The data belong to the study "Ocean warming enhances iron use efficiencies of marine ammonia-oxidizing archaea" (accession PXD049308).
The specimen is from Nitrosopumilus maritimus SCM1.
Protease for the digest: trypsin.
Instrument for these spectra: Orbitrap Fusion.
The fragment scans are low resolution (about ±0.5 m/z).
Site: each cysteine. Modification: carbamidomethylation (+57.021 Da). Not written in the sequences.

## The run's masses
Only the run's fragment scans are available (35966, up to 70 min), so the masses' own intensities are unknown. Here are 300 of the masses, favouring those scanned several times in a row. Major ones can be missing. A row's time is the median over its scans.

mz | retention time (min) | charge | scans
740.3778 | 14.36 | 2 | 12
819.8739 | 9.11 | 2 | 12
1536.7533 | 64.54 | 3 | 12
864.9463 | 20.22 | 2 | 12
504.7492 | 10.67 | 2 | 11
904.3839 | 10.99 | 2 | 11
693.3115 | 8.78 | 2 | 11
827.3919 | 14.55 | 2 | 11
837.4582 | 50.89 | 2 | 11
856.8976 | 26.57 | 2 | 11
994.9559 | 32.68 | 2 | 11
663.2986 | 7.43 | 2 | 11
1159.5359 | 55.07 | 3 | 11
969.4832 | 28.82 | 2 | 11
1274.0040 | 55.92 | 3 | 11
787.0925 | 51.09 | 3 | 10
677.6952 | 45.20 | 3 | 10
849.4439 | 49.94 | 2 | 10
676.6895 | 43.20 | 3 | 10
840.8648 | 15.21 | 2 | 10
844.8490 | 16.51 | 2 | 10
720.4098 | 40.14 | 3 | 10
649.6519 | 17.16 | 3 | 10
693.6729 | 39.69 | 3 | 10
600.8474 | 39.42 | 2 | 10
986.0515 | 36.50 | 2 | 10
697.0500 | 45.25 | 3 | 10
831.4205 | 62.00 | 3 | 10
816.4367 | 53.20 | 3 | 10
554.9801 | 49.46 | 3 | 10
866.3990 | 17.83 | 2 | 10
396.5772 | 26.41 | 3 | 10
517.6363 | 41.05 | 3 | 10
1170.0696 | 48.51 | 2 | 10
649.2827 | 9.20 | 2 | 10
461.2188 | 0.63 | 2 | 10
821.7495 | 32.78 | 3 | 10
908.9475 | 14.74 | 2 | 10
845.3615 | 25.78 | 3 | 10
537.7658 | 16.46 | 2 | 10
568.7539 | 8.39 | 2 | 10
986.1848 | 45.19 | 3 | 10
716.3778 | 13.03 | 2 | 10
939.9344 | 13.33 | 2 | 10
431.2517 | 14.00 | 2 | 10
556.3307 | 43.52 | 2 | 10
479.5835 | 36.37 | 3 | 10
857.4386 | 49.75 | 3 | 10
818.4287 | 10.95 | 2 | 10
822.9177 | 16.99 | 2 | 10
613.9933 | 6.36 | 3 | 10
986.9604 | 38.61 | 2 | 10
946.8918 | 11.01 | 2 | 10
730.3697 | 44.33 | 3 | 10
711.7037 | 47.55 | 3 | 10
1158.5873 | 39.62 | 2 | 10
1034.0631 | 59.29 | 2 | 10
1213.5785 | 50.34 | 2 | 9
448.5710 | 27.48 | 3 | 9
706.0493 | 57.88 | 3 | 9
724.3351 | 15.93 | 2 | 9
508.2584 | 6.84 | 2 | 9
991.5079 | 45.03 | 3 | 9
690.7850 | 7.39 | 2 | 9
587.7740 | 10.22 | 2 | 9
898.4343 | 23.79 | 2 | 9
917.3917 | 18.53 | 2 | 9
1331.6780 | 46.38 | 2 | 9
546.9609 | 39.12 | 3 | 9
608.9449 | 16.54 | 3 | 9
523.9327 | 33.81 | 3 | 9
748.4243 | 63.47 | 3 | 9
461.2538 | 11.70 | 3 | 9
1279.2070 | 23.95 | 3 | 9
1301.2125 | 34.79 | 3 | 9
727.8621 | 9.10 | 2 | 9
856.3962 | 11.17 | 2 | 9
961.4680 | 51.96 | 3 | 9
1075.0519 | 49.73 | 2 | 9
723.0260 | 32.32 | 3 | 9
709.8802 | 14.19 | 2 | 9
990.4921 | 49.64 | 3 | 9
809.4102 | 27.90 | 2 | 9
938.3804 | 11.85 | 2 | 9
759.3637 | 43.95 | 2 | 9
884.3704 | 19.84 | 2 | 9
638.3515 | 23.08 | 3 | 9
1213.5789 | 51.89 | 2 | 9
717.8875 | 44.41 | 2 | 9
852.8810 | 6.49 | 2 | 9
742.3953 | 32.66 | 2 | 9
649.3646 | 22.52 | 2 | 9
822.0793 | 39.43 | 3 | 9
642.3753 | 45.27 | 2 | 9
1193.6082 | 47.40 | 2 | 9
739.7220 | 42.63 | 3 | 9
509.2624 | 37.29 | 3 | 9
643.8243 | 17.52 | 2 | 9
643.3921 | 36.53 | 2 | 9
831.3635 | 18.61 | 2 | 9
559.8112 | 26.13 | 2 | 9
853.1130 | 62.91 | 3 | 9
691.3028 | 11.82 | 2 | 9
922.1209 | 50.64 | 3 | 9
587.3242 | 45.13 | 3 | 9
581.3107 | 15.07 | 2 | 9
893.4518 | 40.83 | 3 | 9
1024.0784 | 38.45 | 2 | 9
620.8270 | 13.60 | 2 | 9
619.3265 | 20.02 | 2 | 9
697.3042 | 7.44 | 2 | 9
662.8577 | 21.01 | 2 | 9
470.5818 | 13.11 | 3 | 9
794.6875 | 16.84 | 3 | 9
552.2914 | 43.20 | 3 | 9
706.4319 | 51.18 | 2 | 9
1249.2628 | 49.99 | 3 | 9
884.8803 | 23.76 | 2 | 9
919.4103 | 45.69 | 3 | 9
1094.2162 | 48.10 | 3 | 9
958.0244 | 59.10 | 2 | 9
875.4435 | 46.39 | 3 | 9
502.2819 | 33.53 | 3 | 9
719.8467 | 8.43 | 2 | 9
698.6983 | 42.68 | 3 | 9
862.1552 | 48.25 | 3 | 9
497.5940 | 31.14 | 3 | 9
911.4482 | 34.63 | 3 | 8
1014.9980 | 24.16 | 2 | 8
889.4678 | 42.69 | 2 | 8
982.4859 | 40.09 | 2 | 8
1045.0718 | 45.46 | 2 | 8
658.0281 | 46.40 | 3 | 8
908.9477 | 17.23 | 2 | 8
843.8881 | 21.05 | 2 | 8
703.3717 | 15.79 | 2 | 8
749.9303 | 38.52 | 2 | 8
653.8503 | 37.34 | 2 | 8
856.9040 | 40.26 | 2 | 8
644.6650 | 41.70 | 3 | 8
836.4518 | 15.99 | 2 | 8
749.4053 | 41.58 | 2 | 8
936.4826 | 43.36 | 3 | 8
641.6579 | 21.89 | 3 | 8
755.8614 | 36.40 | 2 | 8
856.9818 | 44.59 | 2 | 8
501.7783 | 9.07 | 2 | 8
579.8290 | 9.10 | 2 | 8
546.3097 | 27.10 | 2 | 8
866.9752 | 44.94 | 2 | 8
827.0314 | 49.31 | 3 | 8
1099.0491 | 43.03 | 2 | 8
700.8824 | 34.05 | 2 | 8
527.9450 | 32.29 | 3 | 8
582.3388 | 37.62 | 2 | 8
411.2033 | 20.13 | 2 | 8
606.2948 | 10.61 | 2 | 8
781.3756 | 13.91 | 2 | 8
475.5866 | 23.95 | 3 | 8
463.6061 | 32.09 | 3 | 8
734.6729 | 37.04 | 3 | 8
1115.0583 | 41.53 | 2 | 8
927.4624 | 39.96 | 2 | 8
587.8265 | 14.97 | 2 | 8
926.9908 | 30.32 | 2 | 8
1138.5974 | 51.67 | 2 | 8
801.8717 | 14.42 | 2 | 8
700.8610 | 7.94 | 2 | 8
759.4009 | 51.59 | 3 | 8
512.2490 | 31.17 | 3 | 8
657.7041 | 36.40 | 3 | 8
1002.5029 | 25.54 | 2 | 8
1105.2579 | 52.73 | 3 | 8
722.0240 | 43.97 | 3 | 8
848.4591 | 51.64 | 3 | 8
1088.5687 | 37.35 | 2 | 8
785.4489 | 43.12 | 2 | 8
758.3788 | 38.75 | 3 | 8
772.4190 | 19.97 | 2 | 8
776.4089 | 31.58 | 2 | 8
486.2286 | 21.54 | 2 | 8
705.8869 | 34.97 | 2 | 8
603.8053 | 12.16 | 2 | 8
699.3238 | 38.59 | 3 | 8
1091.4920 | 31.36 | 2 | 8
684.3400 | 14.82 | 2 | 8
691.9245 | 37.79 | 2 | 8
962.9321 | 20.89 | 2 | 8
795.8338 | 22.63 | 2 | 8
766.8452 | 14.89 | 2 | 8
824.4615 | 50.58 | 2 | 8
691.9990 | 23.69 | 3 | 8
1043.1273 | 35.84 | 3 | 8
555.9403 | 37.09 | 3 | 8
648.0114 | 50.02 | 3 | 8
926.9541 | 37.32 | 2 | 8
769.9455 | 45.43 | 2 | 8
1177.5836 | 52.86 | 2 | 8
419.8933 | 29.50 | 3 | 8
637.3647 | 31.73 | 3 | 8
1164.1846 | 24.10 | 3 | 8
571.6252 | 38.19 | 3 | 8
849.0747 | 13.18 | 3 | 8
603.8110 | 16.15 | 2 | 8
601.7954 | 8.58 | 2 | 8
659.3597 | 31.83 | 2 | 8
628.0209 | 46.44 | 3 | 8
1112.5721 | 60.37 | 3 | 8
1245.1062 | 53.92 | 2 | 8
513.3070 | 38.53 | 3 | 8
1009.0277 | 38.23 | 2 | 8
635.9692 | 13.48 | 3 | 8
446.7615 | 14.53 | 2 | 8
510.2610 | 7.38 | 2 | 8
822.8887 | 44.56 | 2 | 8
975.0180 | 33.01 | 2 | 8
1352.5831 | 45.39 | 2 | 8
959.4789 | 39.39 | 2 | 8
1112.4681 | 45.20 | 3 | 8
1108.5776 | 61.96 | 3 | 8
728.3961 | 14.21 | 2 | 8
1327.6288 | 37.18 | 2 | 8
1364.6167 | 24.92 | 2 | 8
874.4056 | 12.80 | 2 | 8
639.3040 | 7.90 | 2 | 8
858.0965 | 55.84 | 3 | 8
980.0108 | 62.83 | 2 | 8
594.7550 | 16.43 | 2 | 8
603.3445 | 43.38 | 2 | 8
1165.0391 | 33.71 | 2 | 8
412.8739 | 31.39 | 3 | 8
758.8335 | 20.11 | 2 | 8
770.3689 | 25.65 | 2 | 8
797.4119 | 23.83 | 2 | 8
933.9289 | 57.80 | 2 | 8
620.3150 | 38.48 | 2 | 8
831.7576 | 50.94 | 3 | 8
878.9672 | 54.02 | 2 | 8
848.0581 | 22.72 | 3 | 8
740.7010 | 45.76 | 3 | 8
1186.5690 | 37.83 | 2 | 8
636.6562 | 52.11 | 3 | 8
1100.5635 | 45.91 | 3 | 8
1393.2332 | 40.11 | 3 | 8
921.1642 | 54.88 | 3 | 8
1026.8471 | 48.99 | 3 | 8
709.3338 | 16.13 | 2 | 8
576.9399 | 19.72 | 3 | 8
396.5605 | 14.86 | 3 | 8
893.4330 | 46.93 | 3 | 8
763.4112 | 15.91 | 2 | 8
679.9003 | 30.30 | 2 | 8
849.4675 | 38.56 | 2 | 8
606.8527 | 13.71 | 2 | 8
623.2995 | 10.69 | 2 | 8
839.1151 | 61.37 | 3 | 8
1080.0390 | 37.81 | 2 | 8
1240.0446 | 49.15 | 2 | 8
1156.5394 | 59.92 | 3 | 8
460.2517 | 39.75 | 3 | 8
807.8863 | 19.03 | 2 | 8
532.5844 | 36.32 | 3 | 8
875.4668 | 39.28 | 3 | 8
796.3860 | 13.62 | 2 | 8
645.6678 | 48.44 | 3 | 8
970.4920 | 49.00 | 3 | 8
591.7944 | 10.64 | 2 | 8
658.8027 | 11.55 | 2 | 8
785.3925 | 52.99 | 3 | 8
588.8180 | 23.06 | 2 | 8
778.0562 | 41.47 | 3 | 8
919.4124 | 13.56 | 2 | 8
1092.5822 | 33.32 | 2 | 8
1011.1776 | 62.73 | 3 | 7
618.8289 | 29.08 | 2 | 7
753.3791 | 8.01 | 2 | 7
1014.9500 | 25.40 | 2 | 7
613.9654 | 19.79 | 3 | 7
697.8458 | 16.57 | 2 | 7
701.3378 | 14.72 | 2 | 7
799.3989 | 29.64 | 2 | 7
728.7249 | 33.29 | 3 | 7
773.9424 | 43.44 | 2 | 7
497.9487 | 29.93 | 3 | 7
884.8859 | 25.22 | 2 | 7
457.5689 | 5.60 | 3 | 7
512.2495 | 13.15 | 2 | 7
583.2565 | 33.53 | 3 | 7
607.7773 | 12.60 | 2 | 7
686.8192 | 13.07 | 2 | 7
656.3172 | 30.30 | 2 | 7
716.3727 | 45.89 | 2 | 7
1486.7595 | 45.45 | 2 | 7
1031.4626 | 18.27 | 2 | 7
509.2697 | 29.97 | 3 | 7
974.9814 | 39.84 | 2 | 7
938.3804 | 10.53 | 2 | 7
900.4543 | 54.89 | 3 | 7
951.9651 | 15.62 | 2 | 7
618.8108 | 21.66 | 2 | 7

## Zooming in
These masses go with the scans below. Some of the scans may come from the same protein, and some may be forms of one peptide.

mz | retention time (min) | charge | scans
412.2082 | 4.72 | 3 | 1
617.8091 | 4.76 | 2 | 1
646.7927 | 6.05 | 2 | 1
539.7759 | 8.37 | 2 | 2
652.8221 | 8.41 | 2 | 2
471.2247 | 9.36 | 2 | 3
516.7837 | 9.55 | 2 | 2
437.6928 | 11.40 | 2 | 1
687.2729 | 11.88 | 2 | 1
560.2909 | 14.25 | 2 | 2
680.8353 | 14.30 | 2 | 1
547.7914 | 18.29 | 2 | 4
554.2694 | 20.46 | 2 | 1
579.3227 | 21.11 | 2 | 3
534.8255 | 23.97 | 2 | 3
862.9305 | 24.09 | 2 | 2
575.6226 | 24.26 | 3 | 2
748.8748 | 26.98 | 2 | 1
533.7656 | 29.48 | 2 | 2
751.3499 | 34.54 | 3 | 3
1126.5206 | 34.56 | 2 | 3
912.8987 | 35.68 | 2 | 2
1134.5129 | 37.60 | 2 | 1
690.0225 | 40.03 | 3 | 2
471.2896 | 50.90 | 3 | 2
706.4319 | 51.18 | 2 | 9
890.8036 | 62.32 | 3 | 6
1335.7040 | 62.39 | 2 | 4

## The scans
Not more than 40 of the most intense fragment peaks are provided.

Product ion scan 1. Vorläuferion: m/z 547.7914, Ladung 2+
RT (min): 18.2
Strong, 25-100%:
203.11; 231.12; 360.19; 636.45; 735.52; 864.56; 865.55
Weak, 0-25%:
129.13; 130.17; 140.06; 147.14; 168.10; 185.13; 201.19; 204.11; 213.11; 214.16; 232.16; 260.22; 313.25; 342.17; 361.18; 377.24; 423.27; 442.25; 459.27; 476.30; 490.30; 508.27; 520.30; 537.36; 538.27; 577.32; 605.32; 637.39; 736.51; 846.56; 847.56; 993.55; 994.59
ID: TEEVVNYIK
ID confidence: almost certain, 99%
Source protein: Prephenate dehydrogenase (Nmar_0545, A9A228)
Ions assigned:
- 147.14: y1
- 260.22: y2
- 423.27: y3
- 537.36: y4
- 636.45: y5
- 735.52: y6
- 864.56: y7
- 993.55: y8
- 231.12: b2
- 360.19: b3
- 459.27: b4
- 129.13: y1-H2O
- 520.30: y4-NH3
- 846.56: y7-H2O
- 213.11: b2-H2O
- 342.17: b3-H2O
- 442.25: b4-NH3
- 203.11: a2
- 361.18: b3 13C
- 538.27: y4 13C
- 637.39: y5 13C
- 736.51: y6 13C
- 865.55: y7 13C
- 994.59: y8 13C

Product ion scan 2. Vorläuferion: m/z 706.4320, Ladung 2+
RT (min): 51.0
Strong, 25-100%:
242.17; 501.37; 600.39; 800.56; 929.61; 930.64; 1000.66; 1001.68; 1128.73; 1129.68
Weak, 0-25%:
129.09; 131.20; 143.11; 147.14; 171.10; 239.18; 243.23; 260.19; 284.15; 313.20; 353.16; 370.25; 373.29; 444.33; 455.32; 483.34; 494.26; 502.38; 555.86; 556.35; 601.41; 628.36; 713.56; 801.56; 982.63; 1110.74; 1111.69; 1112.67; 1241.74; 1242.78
ID: GIIQAESLVGAILK
ID confidence: almost certain, 99%
Source protein: Prephenate dehydrogenase (Nmar_0545, A9A228)
Ions assigned:
- 147.14: y1
- 260.19: y2
- 373.29: y3
- 444.33: y4
- 501.37: y5
- 600.39: y6
- 713.56: y7
- 800.56: y8
- 929.61: y9
- 1000.66: y10
- 1128.73: y11
- 1241.74: y12
- 171.10: b2
- 284.15: b3
- 483.34: b5
- 129.09: y1-H2O
- 242.17: y2-H2O
- 982.63: y10-H2O
- 1110.74: y11-H2O
- 1111.69: y11-NH3
- 555.86: y11-H2O²⁺
- 143.11: a2
- 455.32: a5
- 502.38: y5 13C
- 601.41: y6 13C
- 801.56: y8 13C
- 930.64: y9 13C
- 1001.68: y10 13C
- 1112.67: y11-NH3 13C
- 1129.68: y11 13C
- 1242.78: y12 13C

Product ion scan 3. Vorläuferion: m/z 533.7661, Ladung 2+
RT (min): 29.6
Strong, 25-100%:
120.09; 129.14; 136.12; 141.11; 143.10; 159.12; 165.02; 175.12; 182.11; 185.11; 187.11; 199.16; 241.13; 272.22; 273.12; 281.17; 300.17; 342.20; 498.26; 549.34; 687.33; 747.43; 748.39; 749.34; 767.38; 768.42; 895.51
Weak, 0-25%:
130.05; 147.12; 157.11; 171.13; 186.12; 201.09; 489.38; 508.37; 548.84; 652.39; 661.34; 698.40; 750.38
ID: LWDMLSSSK
ID confidence: highly likely, 90%
Source protein: Fibronectin type III domain protein (Nmar_1040, A9A3K4)
Ions assigned:
- 147.12: y1
- 652.39: y6
- 767.38: y7
- 300.17: b2
- 129.14: y1-H2O
- 272.22: a2
- 159.12: imm(W)
- 768.42: y7 13C

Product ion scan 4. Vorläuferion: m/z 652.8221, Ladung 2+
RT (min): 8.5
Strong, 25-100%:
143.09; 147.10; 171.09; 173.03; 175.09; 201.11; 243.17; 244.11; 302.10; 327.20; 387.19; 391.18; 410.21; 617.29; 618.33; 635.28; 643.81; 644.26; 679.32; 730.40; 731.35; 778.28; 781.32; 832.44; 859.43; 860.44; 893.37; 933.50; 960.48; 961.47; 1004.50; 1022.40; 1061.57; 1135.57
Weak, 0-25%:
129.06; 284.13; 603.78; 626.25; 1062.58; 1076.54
ID: AATTTEITEPDR
ID confidence: almost certain, 99%
Source protein: Fibronectin type III domain protein (Nmar_1040, A9A3K4)
Ions assigned:
- 175.09: y1
- 387.19: y3
- 617.29: y5
- 730.40: y6
- 859.43: y7
- 960.48: y8
- 1061.57: y9
- 143.09: b2
- 244.11: b3
- 327.20: b4-H2O
- 643.81: p-H2O²⁺
- 618.33: y5 13C
- 731.35: y6 13C
- 860.44: y7 13C
- 961.47: y8 13C
- 1062.58: y9 13C

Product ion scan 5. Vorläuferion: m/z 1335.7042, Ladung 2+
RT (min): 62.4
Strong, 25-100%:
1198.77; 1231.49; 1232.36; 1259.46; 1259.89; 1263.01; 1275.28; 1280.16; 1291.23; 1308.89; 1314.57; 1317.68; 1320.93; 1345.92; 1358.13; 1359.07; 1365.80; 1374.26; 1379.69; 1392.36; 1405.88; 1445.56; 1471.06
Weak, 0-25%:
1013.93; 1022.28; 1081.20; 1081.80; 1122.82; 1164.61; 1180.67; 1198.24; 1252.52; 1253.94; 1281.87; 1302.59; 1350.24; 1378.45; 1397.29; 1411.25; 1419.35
ID: TLAESIMTESPELIETIIANPEIR
ID confidence: about even, 50%
Source protein: Prephenate dehydrogenase (Nmar_0545, A9A228), if the peptide is right
Ions assigned: -

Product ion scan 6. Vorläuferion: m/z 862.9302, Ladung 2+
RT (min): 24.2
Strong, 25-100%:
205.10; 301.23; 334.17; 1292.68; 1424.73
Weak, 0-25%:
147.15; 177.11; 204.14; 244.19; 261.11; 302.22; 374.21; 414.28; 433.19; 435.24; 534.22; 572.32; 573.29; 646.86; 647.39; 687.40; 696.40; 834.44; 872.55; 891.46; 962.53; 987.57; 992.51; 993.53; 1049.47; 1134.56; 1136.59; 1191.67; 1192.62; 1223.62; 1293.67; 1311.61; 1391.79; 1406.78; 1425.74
ID: GFEVTGFDSENKIPGK
ID confidence: almost certain, 99%
Source protein: Prephenate dehydrogenase (Nmar_0545, A9A228)
Ions assigned:
- 147.15: y1
- 204.14: y2
- 301.23: y3
- 414.28: y4
- 872.55: y8
- 987.57: y9
- 1134.56: y10
- 1191.67: y11
- 1292.68: y12
- 646.86: y12²⁺
- 1391.79: y13
- 696.40: y13²⁺
- 834.44: y15²⁺
- 205.10: b2
- 334.17: b3
- 433.19: b4
- 534.22: b5
- 1311.61: b12
- 1424.73: b13
- 687.40: y13-H2O²⁺
- 1406.78: b13-H2O
- 177.11: a2
- 1192.62: y11 13C
- 1293.67: y12 13C
- 1425.74: b13 13C

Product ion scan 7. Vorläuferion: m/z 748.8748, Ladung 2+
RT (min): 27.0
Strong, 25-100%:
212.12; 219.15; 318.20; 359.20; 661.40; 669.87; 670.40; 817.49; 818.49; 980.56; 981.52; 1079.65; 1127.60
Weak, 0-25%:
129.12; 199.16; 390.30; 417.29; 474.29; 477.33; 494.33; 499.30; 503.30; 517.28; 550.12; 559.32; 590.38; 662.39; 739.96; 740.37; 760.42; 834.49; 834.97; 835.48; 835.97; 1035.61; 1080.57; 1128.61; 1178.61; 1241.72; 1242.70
ID: GTPNFYGVASLNEK
ID confidence: almost certain, 99%
Source protein: Biotin--acetyl-CoA-carboxylase ligase (Nmar_0984, A9A3E8)
Ions assigned:
- 390.30: y3
- 503.30: y4
- 590.38: y5
- 661.40: y6
- 760.42: y7
- 817.49: y8
- 980.56: y9
- 1127.60: y10
- 1241.72: y11
- 669.87: y12²⁺
- 517.28: b5
- 129.12: y1-H2O
- 499.30: b5-H2O
- 739.96: p-H2O²⁺
- 818.49: y8 13C
- 981.52: y9 13C
- 1128.61: y10 13C
- 1242.70: y11 13C

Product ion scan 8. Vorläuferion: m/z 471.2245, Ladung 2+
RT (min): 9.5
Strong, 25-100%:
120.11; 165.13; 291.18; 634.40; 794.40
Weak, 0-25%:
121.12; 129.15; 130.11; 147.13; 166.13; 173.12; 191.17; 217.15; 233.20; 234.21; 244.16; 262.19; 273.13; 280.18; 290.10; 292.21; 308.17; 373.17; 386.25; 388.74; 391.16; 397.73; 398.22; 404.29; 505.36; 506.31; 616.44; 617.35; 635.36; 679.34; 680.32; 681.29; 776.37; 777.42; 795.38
ID: FCETLGSK
ID confidence: almost certain, 99%
Source protein: Small ribosomal subunit protein uS2 (rps2, A9A428)
Ions assigned:
- 147.13: y1
- 234.21: y2
- 291.18: y3
- 404.29: y4
- 505.36: y5
- 634.40: y6
- 794.40: y7
- 397.73: y7²⁺
- 308.17: b2
- 795.38: b7
- 129.15: y1-H2O
- 217.15: y2-NH3
- 273.13: y3-H2O
- 386.25: y4-H2O
- 616.44: y6-H2O
- 776.37: y7-H2O
- 290.10: b2-H2O
- 280.18: a2
- 680.32: a6
- 506.31: y5 13C
- 635.36: y6 13C

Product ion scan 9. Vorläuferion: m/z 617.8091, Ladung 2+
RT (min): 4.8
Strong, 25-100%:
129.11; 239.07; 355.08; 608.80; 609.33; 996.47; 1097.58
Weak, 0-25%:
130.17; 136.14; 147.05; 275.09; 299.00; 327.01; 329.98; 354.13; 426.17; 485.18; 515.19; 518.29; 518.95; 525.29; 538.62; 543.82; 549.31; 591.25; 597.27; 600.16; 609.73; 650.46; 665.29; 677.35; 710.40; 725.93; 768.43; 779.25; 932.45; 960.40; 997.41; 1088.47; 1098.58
ID: HTDINESYKK
ID confidence: almost certain, 99%
Source protein: Prephenate dehydrogenase (Nmar_0545, A9A228)
Ions assigned:
- 147.05: y1
- 275.09: y2
- 525.29: y4
- 768.43: y6
- 996.47: y8
- 1097.58: y9
- 549.31: y9²⁺
- 239.07: b2
- 354.13: b3
- 710.40: b6
- 960.40: b8
- 1088.47: b9
- 129.11: y1-H2O
- 779.25: b7-H2O
- 932.45: a8
- 608.80: p-H2O²⁺
- 136.14: imm(Y)
- 997.41: y8 13C
- 1098.58: y9 13C

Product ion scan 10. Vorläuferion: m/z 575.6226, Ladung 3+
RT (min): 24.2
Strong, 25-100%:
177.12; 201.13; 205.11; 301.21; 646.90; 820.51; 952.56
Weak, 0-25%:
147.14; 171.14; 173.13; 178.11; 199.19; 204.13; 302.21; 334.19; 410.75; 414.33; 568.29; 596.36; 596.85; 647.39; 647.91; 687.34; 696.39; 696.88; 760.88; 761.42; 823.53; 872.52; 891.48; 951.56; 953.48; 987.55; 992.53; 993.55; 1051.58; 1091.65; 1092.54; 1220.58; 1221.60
The same neutral mass as scan 6, at another charge and at about the same time. The peaks in common include that scan's y1, y2, y3, y4, y8, y9, y12²⁺ and y13²⁺.
ID: GFEVTGFDSENKIPGK
ID confidence: almost certain, 99%
Source protein: Prephenate dehydrogenase (Nmar_0545, A9A228)
Ions assigned:
- 147.14: y1
- 204.13: y2
- 301.21: y3
- 414.33: y4
- 872.52: y8
- 987.55: y9
- 568.29: y10²⁺
- 596.36: y11²⁺
- 646.90: y12²⁺
- 696.39: y13²⁺
- 760.88: y14²⁺
- 205.11: b2
- 334.19: b3
- 687.34: y13-H2O²⁺
- 1051.58: b10-H2O
- 177.12: a2

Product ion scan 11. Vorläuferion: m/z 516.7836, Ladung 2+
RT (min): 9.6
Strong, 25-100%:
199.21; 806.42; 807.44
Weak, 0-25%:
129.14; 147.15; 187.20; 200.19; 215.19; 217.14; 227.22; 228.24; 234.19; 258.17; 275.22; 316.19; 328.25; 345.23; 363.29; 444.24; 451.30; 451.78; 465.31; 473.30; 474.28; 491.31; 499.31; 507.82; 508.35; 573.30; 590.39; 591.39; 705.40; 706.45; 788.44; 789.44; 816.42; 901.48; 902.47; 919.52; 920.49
ID: LLTDVQESK
ID confidence: almost certain, 99%
Source protein: Prephenate dehydrogenase (Nmar_0545, A9A228)
Ions assigned:
- 147.15: y1
- 234.19: y2
- 363.29: y3
- 491.31: y4
- 590.39: y5
- 705.40: y6
- 806.42: y7
- 919.52: y8
- 227.22: b2
- 328.25: b3
- 129.14: y1-H2O
- 217.14: y2-NH3
- 345.23: y3-H2O
- 473.30: y4-H2O
- 474.28: y4-NH3
- 573.30: y5-NH3
- 788.44: y7-H2O
- 901.48: y8-H2O
- 451.30: y8-H2O²⁺
- 199.21: a2
- 507.82: p-H2O²⁺
- 591.39: y5 13C
- 706.45: y6 13C
- 807.44: y7 13C
- 920.49: y8 13C

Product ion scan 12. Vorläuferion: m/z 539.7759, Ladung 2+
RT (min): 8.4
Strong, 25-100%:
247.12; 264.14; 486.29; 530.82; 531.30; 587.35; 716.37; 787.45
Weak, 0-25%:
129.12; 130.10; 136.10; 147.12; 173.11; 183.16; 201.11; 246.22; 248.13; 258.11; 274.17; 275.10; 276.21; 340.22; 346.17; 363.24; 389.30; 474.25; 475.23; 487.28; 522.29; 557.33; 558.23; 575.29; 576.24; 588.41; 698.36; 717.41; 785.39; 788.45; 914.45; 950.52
ID: QYAETPIEK
ID confidence: almost certain, 99%
Source protein: Small ribosomal subunit protein uS2 (rps2, A9A428)
Ions assigned:
- 147.12: y1
- 276.21: y2
- 389.30: y3
- 486.29: y4
- 587.35: y5
- 716.37: y6
- 787.45: y7
- 950.52: y8
- 363.24: b3
- 129.12: y1-H2O
- 258.11: y2-H2O
- 698.36: y6-H2O
- 274.17: b2-H2O
- 346.17: b3-NH3
- 474.25: b4-H2O
- 575.29: b5-H2O
- 576.24: b5-NH3
- 785.39: b7-H2O
- 914.45: b8-H2O
- 264.14: a2
- 530.82: p-H2O²⁺
- 136.10: imm(Y)
- 487.28: y4 13C
- 588.41: y5 13C
- 717.41: y6 13C
- 788.45: y7 13C

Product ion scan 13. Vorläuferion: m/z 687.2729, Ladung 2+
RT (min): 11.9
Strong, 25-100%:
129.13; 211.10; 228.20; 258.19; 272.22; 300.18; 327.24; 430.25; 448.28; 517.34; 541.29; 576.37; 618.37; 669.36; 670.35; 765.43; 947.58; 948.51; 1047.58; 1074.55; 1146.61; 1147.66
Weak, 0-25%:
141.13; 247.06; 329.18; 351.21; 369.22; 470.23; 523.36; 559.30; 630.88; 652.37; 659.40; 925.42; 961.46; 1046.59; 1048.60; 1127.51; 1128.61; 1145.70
ID: MDDSCFTPSDAK
ID confidence: highly likely, 90%
Source protein: Fibronectin type III domain protein (Nmar_1040, A9A3K4)
Ions assigned:
- 517.34: y5
- 618.37: y6
- 765.43: y7
- 925.42: y8
- 1127.51: y10
- 247.06: b2
- 129.13: y1-H2O

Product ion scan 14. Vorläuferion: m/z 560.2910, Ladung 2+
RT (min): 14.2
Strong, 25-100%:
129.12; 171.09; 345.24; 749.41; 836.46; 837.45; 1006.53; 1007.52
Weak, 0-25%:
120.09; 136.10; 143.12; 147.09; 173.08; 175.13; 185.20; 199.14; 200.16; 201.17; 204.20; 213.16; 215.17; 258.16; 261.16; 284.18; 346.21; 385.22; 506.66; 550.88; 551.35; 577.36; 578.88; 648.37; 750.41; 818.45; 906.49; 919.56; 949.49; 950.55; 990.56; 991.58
ID: IGISGDTMPTK
ID confidence: almost certain, 99%
Source protein: Ribonuclease Z (rnz, A9A3X2)
Ions assigned:
- 147.09: y1
- 345.24: y3
- 577.36: y5
- 749.41: y7
- 836.46: y8
- 949.49: y9
- 1006.53: y10
- 171.09: b2
- 284.18: b3
- 129.12: y1-H2O
- 143.12: a2
- 551.35: p-H2O²⁺
- 750.41: y7 13C
- 837.45: y8 13C
- 950.55: y9 13C
- 1007.52: y10 13C

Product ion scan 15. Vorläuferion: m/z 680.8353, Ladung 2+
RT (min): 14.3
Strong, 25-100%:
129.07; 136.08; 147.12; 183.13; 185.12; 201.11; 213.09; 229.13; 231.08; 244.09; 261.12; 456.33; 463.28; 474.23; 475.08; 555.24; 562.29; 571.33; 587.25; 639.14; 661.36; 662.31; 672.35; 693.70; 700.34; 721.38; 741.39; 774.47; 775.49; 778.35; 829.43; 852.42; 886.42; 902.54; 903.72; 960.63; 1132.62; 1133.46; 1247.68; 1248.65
ID: IDDDGALVVSDNK
ID confidence: almost certain, 99%
Source protein: Biotin--acetyl-CoA-carboxylase ligase (Nmar_0984, A9A3E8)
Ions assigned:
- 147.12: y1
- 261.12: y2
- 463.28: y4
- 562.29: y5
- 661.36: y6
- 774.47: y7
- 902.54: y9
- 1132.62: y11
- 1247.68: y12
- 229.13: b2
- 587.25: b6
- 700.34: b7
- 129.07: y1-H2O
- 244.09: y2-NH3
- 201.11: a2
- 662.31: y6 13C
- 903.72: y9 13C
- 1248.65: y12 13C

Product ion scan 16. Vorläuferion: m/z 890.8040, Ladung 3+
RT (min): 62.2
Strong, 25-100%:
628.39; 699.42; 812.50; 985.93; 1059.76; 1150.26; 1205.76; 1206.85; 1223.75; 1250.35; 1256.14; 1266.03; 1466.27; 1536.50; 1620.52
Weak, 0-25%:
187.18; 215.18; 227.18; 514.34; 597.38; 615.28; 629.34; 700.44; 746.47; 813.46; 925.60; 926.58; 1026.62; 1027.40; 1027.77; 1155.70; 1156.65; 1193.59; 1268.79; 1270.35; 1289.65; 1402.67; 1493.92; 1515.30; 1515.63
ID: TLAESIMTESPELIETIIANPEIR
ID confidence: almost certain, 99%
Source protein: Prephenate dehydrogenase (Nmar_0545, A9A228)
Ions assigned:
- 514.34: y4
- 628.39: y5
- 699.42: y6
- 812.50: y7
- 925.60: y8
- 1026.62: y9
- 1155.70: y10
- 1268.79: y11
- 1193.59: y21²⁺
- 215.18: b2
- 615.28: b6
- 746.47: b7
- 1289.65: b12
- 1402.67: b13
- 1493.92: y13-NH3
- 597.38: b6-H2O
- 187.18: a2
- 629.34: y5 13C
- 700.44: y6 13C
- 813.46: y7 13C
- 926.58: y8 13C
- 1156.65: y10 13C

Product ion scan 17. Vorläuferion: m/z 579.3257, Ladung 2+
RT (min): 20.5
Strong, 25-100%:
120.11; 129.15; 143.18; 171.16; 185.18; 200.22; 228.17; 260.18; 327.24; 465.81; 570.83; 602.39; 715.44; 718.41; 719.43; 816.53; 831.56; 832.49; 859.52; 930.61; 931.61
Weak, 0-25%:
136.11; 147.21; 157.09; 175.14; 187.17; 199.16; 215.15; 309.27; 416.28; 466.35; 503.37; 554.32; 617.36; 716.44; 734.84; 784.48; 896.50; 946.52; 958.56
ID: NLVLTHFSAR
ID confidence: almost certain, 99%
Source protein: Ribonuclease Z (rnz, A9A3X2)
Ions assigned:
- 175.14: y1
- 617.36: y5
- 718.41: y6
- 831.56: y7
- 416.28: y7²⁺
- 930.61: y8
- 465.81: y8²⁺
- 228.17: b2
- 327.24: b3
- 157.09: y1-H2O
- 309.27: b3-H2O
- 200.22: a2
- 120.11: imm(F)
- 719.43: y6 13C
- 832.49: y7 13C
- 931.61: y8 13C

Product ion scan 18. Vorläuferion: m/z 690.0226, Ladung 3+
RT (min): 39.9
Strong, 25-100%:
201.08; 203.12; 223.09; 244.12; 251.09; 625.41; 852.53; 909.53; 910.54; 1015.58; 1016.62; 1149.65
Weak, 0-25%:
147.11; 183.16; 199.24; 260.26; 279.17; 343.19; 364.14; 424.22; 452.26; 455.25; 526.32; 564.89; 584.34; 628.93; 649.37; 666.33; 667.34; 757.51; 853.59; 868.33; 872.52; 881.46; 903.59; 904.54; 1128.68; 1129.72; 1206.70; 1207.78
ID: FMPGTLTNPSLPYYIEPK
ID confidence: highly likely, 90%
Source protein: Small ribosomal subunit protein uS2 (rps2, A9A428)
Ions assigned:
- 147.11: y1
- 244.12: y2
- 649.37: y5
- 909.53: y7
- 455.25: y7²⁺
- 1206.70: y10
- 279.17: b2
- 628.93: b12²⁺
- 251.09: a2
- 910.54: y7 13C
- 1207.78: y10 13C

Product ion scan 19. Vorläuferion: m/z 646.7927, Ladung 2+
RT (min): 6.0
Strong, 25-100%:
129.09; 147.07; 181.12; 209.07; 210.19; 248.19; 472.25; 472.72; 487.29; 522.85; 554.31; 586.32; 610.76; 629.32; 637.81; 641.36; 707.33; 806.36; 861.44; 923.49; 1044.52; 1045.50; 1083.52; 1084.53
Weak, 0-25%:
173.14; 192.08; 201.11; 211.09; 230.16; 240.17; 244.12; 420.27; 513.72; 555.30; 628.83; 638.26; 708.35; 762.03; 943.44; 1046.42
ID: FTTHVGDDGDTK
ID confidence: almost certain, 99%
Source protein: Fibronectin type III domain protein (Nmar_1040, A9A3K4)
Ions assigned:
- 147.07: y1
- 248.19: y2
- 420.27: y4
- 707.33: y7
- 806.36: y8
- 943.44: y9
- 472.25: y9²⁺
- 1044.52: y10
- 522.85: y10²⁺
- 487.29: b4
- 586.32: b5
- 1045.50: b10
- 129.09: y1-H2O
- 230.16: y2-H2O
- 513.72: y10-H2O²⁺
- 637.81: p-H2O²⁺
- 708.35: y7 13C
- 1046.42: b10 13C

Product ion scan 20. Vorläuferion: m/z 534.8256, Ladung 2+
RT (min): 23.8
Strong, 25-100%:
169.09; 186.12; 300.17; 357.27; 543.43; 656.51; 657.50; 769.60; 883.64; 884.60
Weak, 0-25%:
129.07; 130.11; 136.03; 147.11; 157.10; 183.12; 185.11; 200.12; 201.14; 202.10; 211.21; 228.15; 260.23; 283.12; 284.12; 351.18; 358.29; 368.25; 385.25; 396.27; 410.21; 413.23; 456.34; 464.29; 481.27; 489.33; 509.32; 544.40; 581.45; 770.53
ID: GQNIISVPIK
ID confidence: almost certain, 99%
Source protein: Prephenate dehydrogenase (Nmar_0545, A9A228)
Ions assigned:
- 147.11: y1
- 260.23: y2
- 357.27: y3
- 456.34: y4
- 543.43: y5
- 656.51: y6
- 769.60: y7
- 883.64: y8
- 186.12: b2
- 300.17: b3
- 413.23: b4
- 129.07: y1-H2O
- 169.09: b2-NH3
- 283.12: b3-NH3
- 396.27: b4-NH3
- 509.32: b5-NH3
- 385.25: a4 or y7²⁺
- 358.29: y3 13C
- 544.40: y5 13C
- 657.50: y6 13C
- 770.53: y7 13C
- 884.60: y8 13C

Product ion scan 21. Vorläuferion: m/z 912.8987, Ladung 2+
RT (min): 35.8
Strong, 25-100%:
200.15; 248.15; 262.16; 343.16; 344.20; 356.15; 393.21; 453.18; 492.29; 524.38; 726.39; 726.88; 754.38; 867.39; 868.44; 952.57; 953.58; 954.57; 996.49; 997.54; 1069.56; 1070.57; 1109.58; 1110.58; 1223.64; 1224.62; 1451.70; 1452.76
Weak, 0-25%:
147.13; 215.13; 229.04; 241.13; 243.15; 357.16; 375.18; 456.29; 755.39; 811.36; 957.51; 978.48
ID: EEDPMNIEIDDFETK
ID confidence: almost certain, 99%
Source protein: Small ribosomal subunit protein uS2 (rps2, A9A428)
Ions assigned:
- 147.13: y1
- 248.15: y2
- 524.38: y4
- 754.38: y6
- 867.39: y7
- 996.49: y8
- 1109.58: y9
- 1223.64: y10
- 1451.70: y12
- 726.39: y12²⁺
- 978.48: y8-H2O
- 241.13: b2-H2O
- 356.15: b3-H2O
- 453.18: b4-H2O
- 811.36: b7-H2O
- 755.39: y6 13C
- 868.44: y7 13C
- 997.54: y8 13C
- 1110.58: y9 13C
- 1224.62: y10 13C
- 1452.76: y12 13C

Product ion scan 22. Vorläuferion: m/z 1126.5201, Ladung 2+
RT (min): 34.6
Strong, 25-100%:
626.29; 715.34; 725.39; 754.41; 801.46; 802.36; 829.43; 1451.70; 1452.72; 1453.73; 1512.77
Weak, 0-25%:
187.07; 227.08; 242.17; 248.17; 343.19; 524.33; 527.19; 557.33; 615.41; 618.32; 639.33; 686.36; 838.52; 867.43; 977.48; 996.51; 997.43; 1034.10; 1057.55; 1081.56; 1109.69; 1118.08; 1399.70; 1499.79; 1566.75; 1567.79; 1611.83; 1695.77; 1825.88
Compared with scan 21, the neutral mass is about 427.24 Da heavier. Recurring here: that scan's y2, y4, y6, y7, y8, y9 and y12.
ID: GELKEEDPMNIEIDDFETK
ID confidence: almost certain, 99%
Source protein: Small ribosomal subunit protein uS2 (rps2, A9A428)
Ions assigned:
- 248.17: y2
- 524.33: y4
- 639.33: y5
- 754.41: y6
- 867.43: y7
- 996.51: y8
- 1109.69: y9
- 1451.70: y12
- 1566.75: y13
- 1695.77: y14
- 187.07: b2
- 557.33: b5
- 686.36: b6
- 801.46: b7
- 802.36: b7 13C
- 997.43: y8 13C
- 1452.72: y12 13C

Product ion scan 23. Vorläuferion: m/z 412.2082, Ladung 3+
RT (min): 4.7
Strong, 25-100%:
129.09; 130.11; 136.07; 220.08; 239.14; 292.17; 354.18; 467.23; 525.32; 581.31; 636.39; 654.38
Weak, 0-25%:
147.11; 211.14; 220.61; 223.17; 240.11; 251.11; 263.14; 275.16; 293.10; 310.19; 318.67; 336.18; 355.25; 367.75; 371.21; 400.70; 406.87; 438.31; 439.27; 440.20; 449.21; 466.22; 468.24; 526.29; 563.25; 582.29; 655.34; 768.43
The same neutral mass as scan 9, at another charge and at about the same time. Shared peaks include scan 9's b2, b3, y1, y2, y4 and y6.
ID: HTDINESYKK
ID confidence: almost certain, 99%
Source protein: Prephenate dehydrogenase (Nmar_0545, A9A228)
Ions assigned:
- 147.11: y1
- 275.16: y2
- 438.31: y3
- 525.32: y4
- 263.14: y4²⁺
- 654.38: y5
- 768.43: y6
- 239.14: b2
- 354.18: b3
- 467.23: b4
- 581.31: b5
- 129.09: y1-H2O
- 636.39: y5-H2O
- 336.18: b3-H2O
- 449.21: b4-H2O
- 563.25: b5-H2O
- 211.14: a2
- 136.07: imm(Y)
- 355.25: b3 13C
- 526.29: y4 13C
- 582.29: b5 13C
- 655.34: y5 13C

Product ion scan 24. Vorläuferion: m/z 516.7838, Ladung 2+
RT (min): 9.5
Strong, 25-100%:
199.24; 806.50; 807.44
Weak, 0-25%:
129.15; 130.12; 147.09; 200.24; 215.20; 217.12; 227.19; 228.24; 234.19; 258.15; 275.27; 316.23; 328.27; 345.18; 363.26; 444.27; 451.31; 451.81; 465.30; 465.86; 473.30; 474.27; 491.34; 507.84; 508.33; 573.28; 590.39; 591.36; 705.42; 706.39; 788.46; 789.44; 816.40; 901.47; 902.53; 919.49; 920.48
The same precursor as scan 11 and at about the same time. Recurring here: scan 11's y1, y2, y3, y4, y5, y6, y7 and y8.
ID: LLTDVQESK
ID confidence: almost certain, 99%
Source protein: Prephenate dehydrogenase (Nmar_0545, A9A228)
Ions assigned:
- 147.09: y1
- 234.19: y2
- 363.26: y3
- 491.34: y4
- 590.39: y5
- 705.42: y6
- 806.50: y7
- 919.49: y8
- 227.19: b2
- 328.27: b3
- 129.15: y1-H2O
- 217.12: y2-NH3
- 345.18: y3-H2O
- 473.30: y4-H2O
- 474.27: y4-NH3
- 573.28: y5-NH3
- 788.46: y7-H2O
- 901.47: y8-H2O
- 199.24: a2
- 507.84: p-H2O²⁺
- 591.36: y5 13C
- 706.39: y6 13C
- 807.44: y7 13C
- 920.48: y8 13C

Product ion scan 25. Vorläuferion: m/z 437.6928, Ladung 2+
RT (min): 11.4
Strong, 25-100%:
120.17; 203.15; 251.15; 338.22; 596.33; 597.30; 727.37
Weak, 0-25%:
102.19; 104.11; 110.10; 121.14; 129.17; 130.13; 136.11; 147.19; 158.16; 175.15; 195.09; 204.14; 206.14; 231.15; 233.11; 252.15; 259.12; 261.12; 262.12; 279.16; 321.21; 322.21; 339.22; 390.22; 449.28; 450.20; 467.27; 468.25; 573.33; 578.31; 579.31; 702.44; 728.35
ID: unassigned

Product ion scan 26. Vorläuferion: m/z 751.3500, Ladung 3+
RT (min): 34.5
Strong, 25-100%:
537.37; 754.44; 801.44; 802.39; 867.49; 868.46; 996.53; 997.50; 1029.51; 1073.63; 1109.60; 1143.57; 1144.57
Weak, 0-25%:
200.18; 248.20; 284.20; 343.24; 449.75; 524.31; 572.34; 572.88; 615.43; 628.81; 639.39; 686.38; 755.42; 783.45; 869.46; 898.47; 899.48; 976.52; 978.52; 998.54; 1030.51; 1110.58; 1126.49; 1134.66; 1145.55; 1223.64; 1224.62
The same neutral mass as scan 22, in a different charge state and at about the same time. The peaks in common include scan 22's b7, y2, y4, y5, y6, y7, y8 and y9.
ID: GELKEEDPMNIEIDDFETK
ID confidence: almost certain, 99%
Source protein: Small ribosomal subunit protein uS2 (rps2, A9A428)
Ions assigned:
- 248.20: y2
- 524.31: y4
- 639.39: y5
- 754.44: y6
- 867.49: y7
- 996.53: y8
- 1109.60: y9
- 1223.64: y10
- 686.38: b6
- 801.44: b7
- 898.47: b8
- 449.75: b8²⁺
- 1029.51: b9
- 1143.57: b10
- 572.34: b10²⁺
- 628.81: b11²⁺
- 978.52: y8-H2O
- 783.45: b7-H2O
- 1126.49: b10-NH3
- 755.42: y6 13C
- 802.39: b7 13C
- 868.46: y7 13C
- 899.48: b8 13C
- 997.50: y8 13C
- 1030.51: b9 13C
- 1110.58: y9 13C
- 1144.57: b10 13C
- 1224.62: y10 13C

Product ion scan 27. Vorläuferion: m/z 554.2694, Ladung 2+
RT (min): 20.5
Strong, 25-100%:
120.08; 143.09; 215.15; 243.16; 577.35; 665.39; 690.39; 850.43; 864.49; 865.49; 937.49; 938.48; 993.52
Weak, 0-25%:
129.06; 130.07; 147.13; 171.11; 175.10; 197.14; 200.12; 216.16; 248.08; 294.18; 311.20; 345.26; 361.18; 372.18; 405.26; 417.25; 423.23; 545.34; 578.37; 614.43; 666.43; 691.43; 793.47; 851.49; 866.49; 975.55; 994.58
ID: GLSCICLER
ID confidence: almost certain, 99%
Source protein: Ribonuclease Z (rnz, A9A3X2)
Ions assigned:
- 175.10: y1
- 417.25: y3
- 577.35: y4
- 690.39: y5
- 850.43: y6
- 937.49: y7
- 171.11: b2
- 143.09: a2
- 545.34: p-H2O²⁺
- 578.37: y4 13C
- 691.43: y5 13C
- 851.49: y6 13C
- 938.48: y7 13C

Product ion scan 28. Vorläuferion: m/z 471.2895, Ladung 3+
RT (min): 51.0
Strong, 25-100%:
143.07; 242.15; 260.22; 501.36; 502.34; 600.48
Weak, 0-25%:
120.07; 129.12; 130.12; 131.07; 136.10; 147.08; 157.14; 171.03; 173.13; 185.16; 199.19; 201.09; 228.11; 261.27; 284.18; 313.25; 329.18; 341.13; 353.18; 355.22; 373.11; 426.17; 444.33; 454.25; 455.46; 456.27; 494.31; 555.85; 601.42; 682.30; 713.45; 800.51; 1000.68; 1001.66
The same neutral mass as scan 2, at another charge and at about the same time. Shared peaks include scan 2's y1, y2, y4, y5, y6, y7, y8 and y10.
ID: GIIQAESLVGAILK
ID confidence: almost certain, 99%
Source protein: Prephenate dehydrogenase (Nmar_0545, A9A228)
Ions assigned:
- 147.08: y1
- 260.22: y2
- 444.33: y4
- 501.36: y5
- 600.48: y6
- 713.45: y7
- 800.51: y8
- 1000.68: y10
- 171.03: b2
- 284.18: b3
- 129.12: y1-H2O
- 242.15: y2-H2O
- 355.22: y3-H2O
- 555.85: y11-H2O²⁺
- 682.30: b7-NH3
- 143.07: a2
- 456.27: b9²⁺ or y9-H2O²⁺
- 502.34: y5 13C
- 601.42: y6 13C
- 1001.66: y10 13C

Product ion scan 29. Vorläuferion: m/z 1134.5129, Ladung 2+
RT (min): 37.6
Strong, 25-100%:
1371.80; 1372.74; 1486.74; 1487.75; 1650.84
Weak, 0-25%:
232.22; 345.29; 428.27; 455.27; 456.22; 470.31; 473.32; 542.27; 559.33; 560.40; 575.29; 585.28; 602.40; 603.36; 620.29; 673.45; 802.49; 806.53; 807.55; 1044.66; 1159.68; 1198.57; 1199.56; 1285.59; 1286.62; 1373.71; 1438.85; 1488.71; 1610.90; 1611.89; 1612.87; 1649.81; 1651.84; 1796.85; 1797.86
ID: GELKEEDPM[Oxidation]NIEIDDFETK
ID confidence: about even, 60%
Source protein: Small ribosomal subunit protein uS2 (rps2, A9A428), if the peptide is right
Ions assigned:
- 428.27: b4
- 1159.68: b10
- 603.36: y10-H2O²⁺
- 806.53: b14-H2O²⁺
- 1486.74: a13

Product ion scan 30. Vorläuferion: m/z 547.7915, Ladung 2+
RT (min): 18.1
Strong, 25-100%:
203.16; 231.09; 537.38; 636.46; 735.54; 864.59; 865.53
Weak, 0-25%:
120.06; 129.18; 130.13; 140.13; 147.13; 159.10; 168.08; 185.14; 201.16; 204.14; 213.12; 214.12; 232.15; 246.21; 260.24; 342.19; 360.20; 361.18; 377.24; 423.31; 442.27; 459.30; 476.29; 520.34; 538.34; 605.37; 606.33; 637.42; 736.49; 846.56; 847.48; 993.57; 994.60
Same precursor as scan 1 and at about the same time. Recurring here: scan 1's y1, y2, y3, y4, y5, y6, y7 and y8.
ID: TEEVVNYIK
ID confidence: almost certain, 99%
Source protein: Prephenate dehydrogenase (Nmar_0545, A9A228)
Ions assigned:
- 147.13: y1
- 260.24: y2
- 423.31: y3
- 537.38: y4
- 636.46: y5
- 735.54: y6
- 864.59: y7
- 993.57: y8
- 231.09: b2
- 360.20: b3
- 459.30: b4
- 129.18: y1-H2O
- 520.34: y4-NH3
- 846.56: y7-H2O
- 213.12: b2-H2O
- 342.19: b3-H2O
- 442.27: b4-NH3
- 203.16: a2
- 361.18: b3 13C
- 538.34: y4 13C
- 637.42: y5 13C
- 736.49: y6 13C
- 865.53: y7 13C
- 994.60: y8 13C

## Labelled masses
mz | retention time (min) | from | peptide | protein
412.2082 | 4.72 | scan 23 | HTDINESYKK | Prephenate dehydrogenase (A9A228)
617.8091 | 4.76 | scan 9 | HTDINESYKK | Prephenate dehydrogenase (A9A228)
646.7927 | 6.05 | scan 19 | FTTHVGDDGDTK | Fibronectin type III domain protein (A9A3K4)
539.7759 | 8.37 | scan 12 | QYAETPIEK | rps2
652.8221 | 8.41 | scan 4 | AATTTEITEPDR | Fibronectin type III domain protein (A9A3K4)
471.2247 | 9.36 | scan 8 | FCETLGSK | rps2
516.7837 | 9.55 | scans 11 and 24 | LLTDVQESK | Prephenate dehydrogenase (A9A228)
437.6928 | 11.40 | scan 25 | unlabelled | -
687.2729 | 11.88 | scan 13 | MDDSCFTPSDAK | Fibronectin type III domain protein (A9A3K4)
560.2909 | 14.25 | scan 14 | IGISGDTMPTK | rnz
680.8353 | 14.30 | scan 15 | IDDDGALVVSDNK | Biotin--acetyl-CoA-carboxylase ligase (A9A3E8)
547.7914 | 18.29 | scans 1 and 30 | TEEVVNYIK | Prephenate dehydrogenase (A9A228)
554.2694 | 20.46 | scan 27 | GLSCICLER | rnz
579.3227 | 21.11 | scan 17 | NLVLTHFSAR | rnz
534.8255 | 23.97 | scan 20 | GQNIISVPIK | Prephenate dehydrogenase (A9A228)
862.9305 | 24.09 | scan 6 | GFEVTGFDSENKIPGK | Prephenate dehydrogenase (A9A228)
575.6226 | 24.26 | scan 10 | GFEVTGFDSENKIPGK | Prephenate dehydrogenase (A9A228)
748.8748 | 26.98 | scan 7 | GTPNFYGVASLNEK | Biotin--acetyl-CoA-carboxylase ligase (A9A3E8)
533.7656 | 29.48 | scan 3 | LWDMLSSSK | Fibronectin type III domain protein (A9A3K4)
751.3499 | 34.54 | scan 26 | GELKEEDPMNIEIDDFETK | rps2
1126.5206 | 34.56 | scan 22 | GELKEEDPMNIEIDDFETK | rps2
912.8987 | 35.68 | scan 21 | EEDPMNIEIDDFETK | rps2
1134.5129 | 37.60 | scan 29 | GELKEEDPM[Oxidation]NIEIDDFETK (uncertain) | rps2, if the peptide is right
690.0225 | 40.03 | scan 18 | FMPGTLTNPSLPYYIEPK | rps2
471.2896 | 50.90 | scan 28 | GIIQAESLVGAILK | Prephenate dehydrogenase (A9A228)
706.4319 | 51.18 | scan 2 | GIIQAESLVGAILK | Prephenate dehydrogenase (A9A228)
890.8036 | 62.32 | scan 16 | TLAESIMTESPELIETIIANPEIR | Prephenate dehydrogenase (A9A228)
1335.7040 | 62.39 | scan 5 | TLAESIMTESPELIETIIANPEIR (only a guess) | Prephenate dehydrogenase (A9A228), if the peptide is right

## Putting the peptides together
- Scans 1, 2, 6, 9, 10, 11, 16, 20, 23, 24, 28 and 30: 7 peptides of Prephenate dehydrogenase (Nmar_0545, A9A228). These scans cover residues 25-54, 123-132, 202-225, 238-255 and 264-273 of its 283 residues. Scan 5 may belong here too.
- Scans 3, 4, 13 and 19: 4 peptides of Fibronectin type III domain protein (Nmar_1040, A9A3K4). These scans cover residues 225-236, 359-370, 436-444 and 569-580 of its 771 residues.
- Scans 7 and 15: 2 peptides of Biotin--acetyl-CoA-carboxylase ligase (Nmar_0984, A9A3E8). These scans cover residues 232-245 and 308-320 of its 335 residues.
- Scans 8, 12, 18, 21, 22 and 26: 5 peptides of Small ribosomal subunit protein uS2 (rps2, A9A428). These scans cover residues 76-92, 98-115 and 182-200 of its 207 residues. Scan 29 may belong here too.
- Scans 14, 17 and 27: 3 peptides of Ribonuclease Z (rnz, A9A3X2). These scans cover residues 18-26, 202-212 and 260-269 of its 299 residues.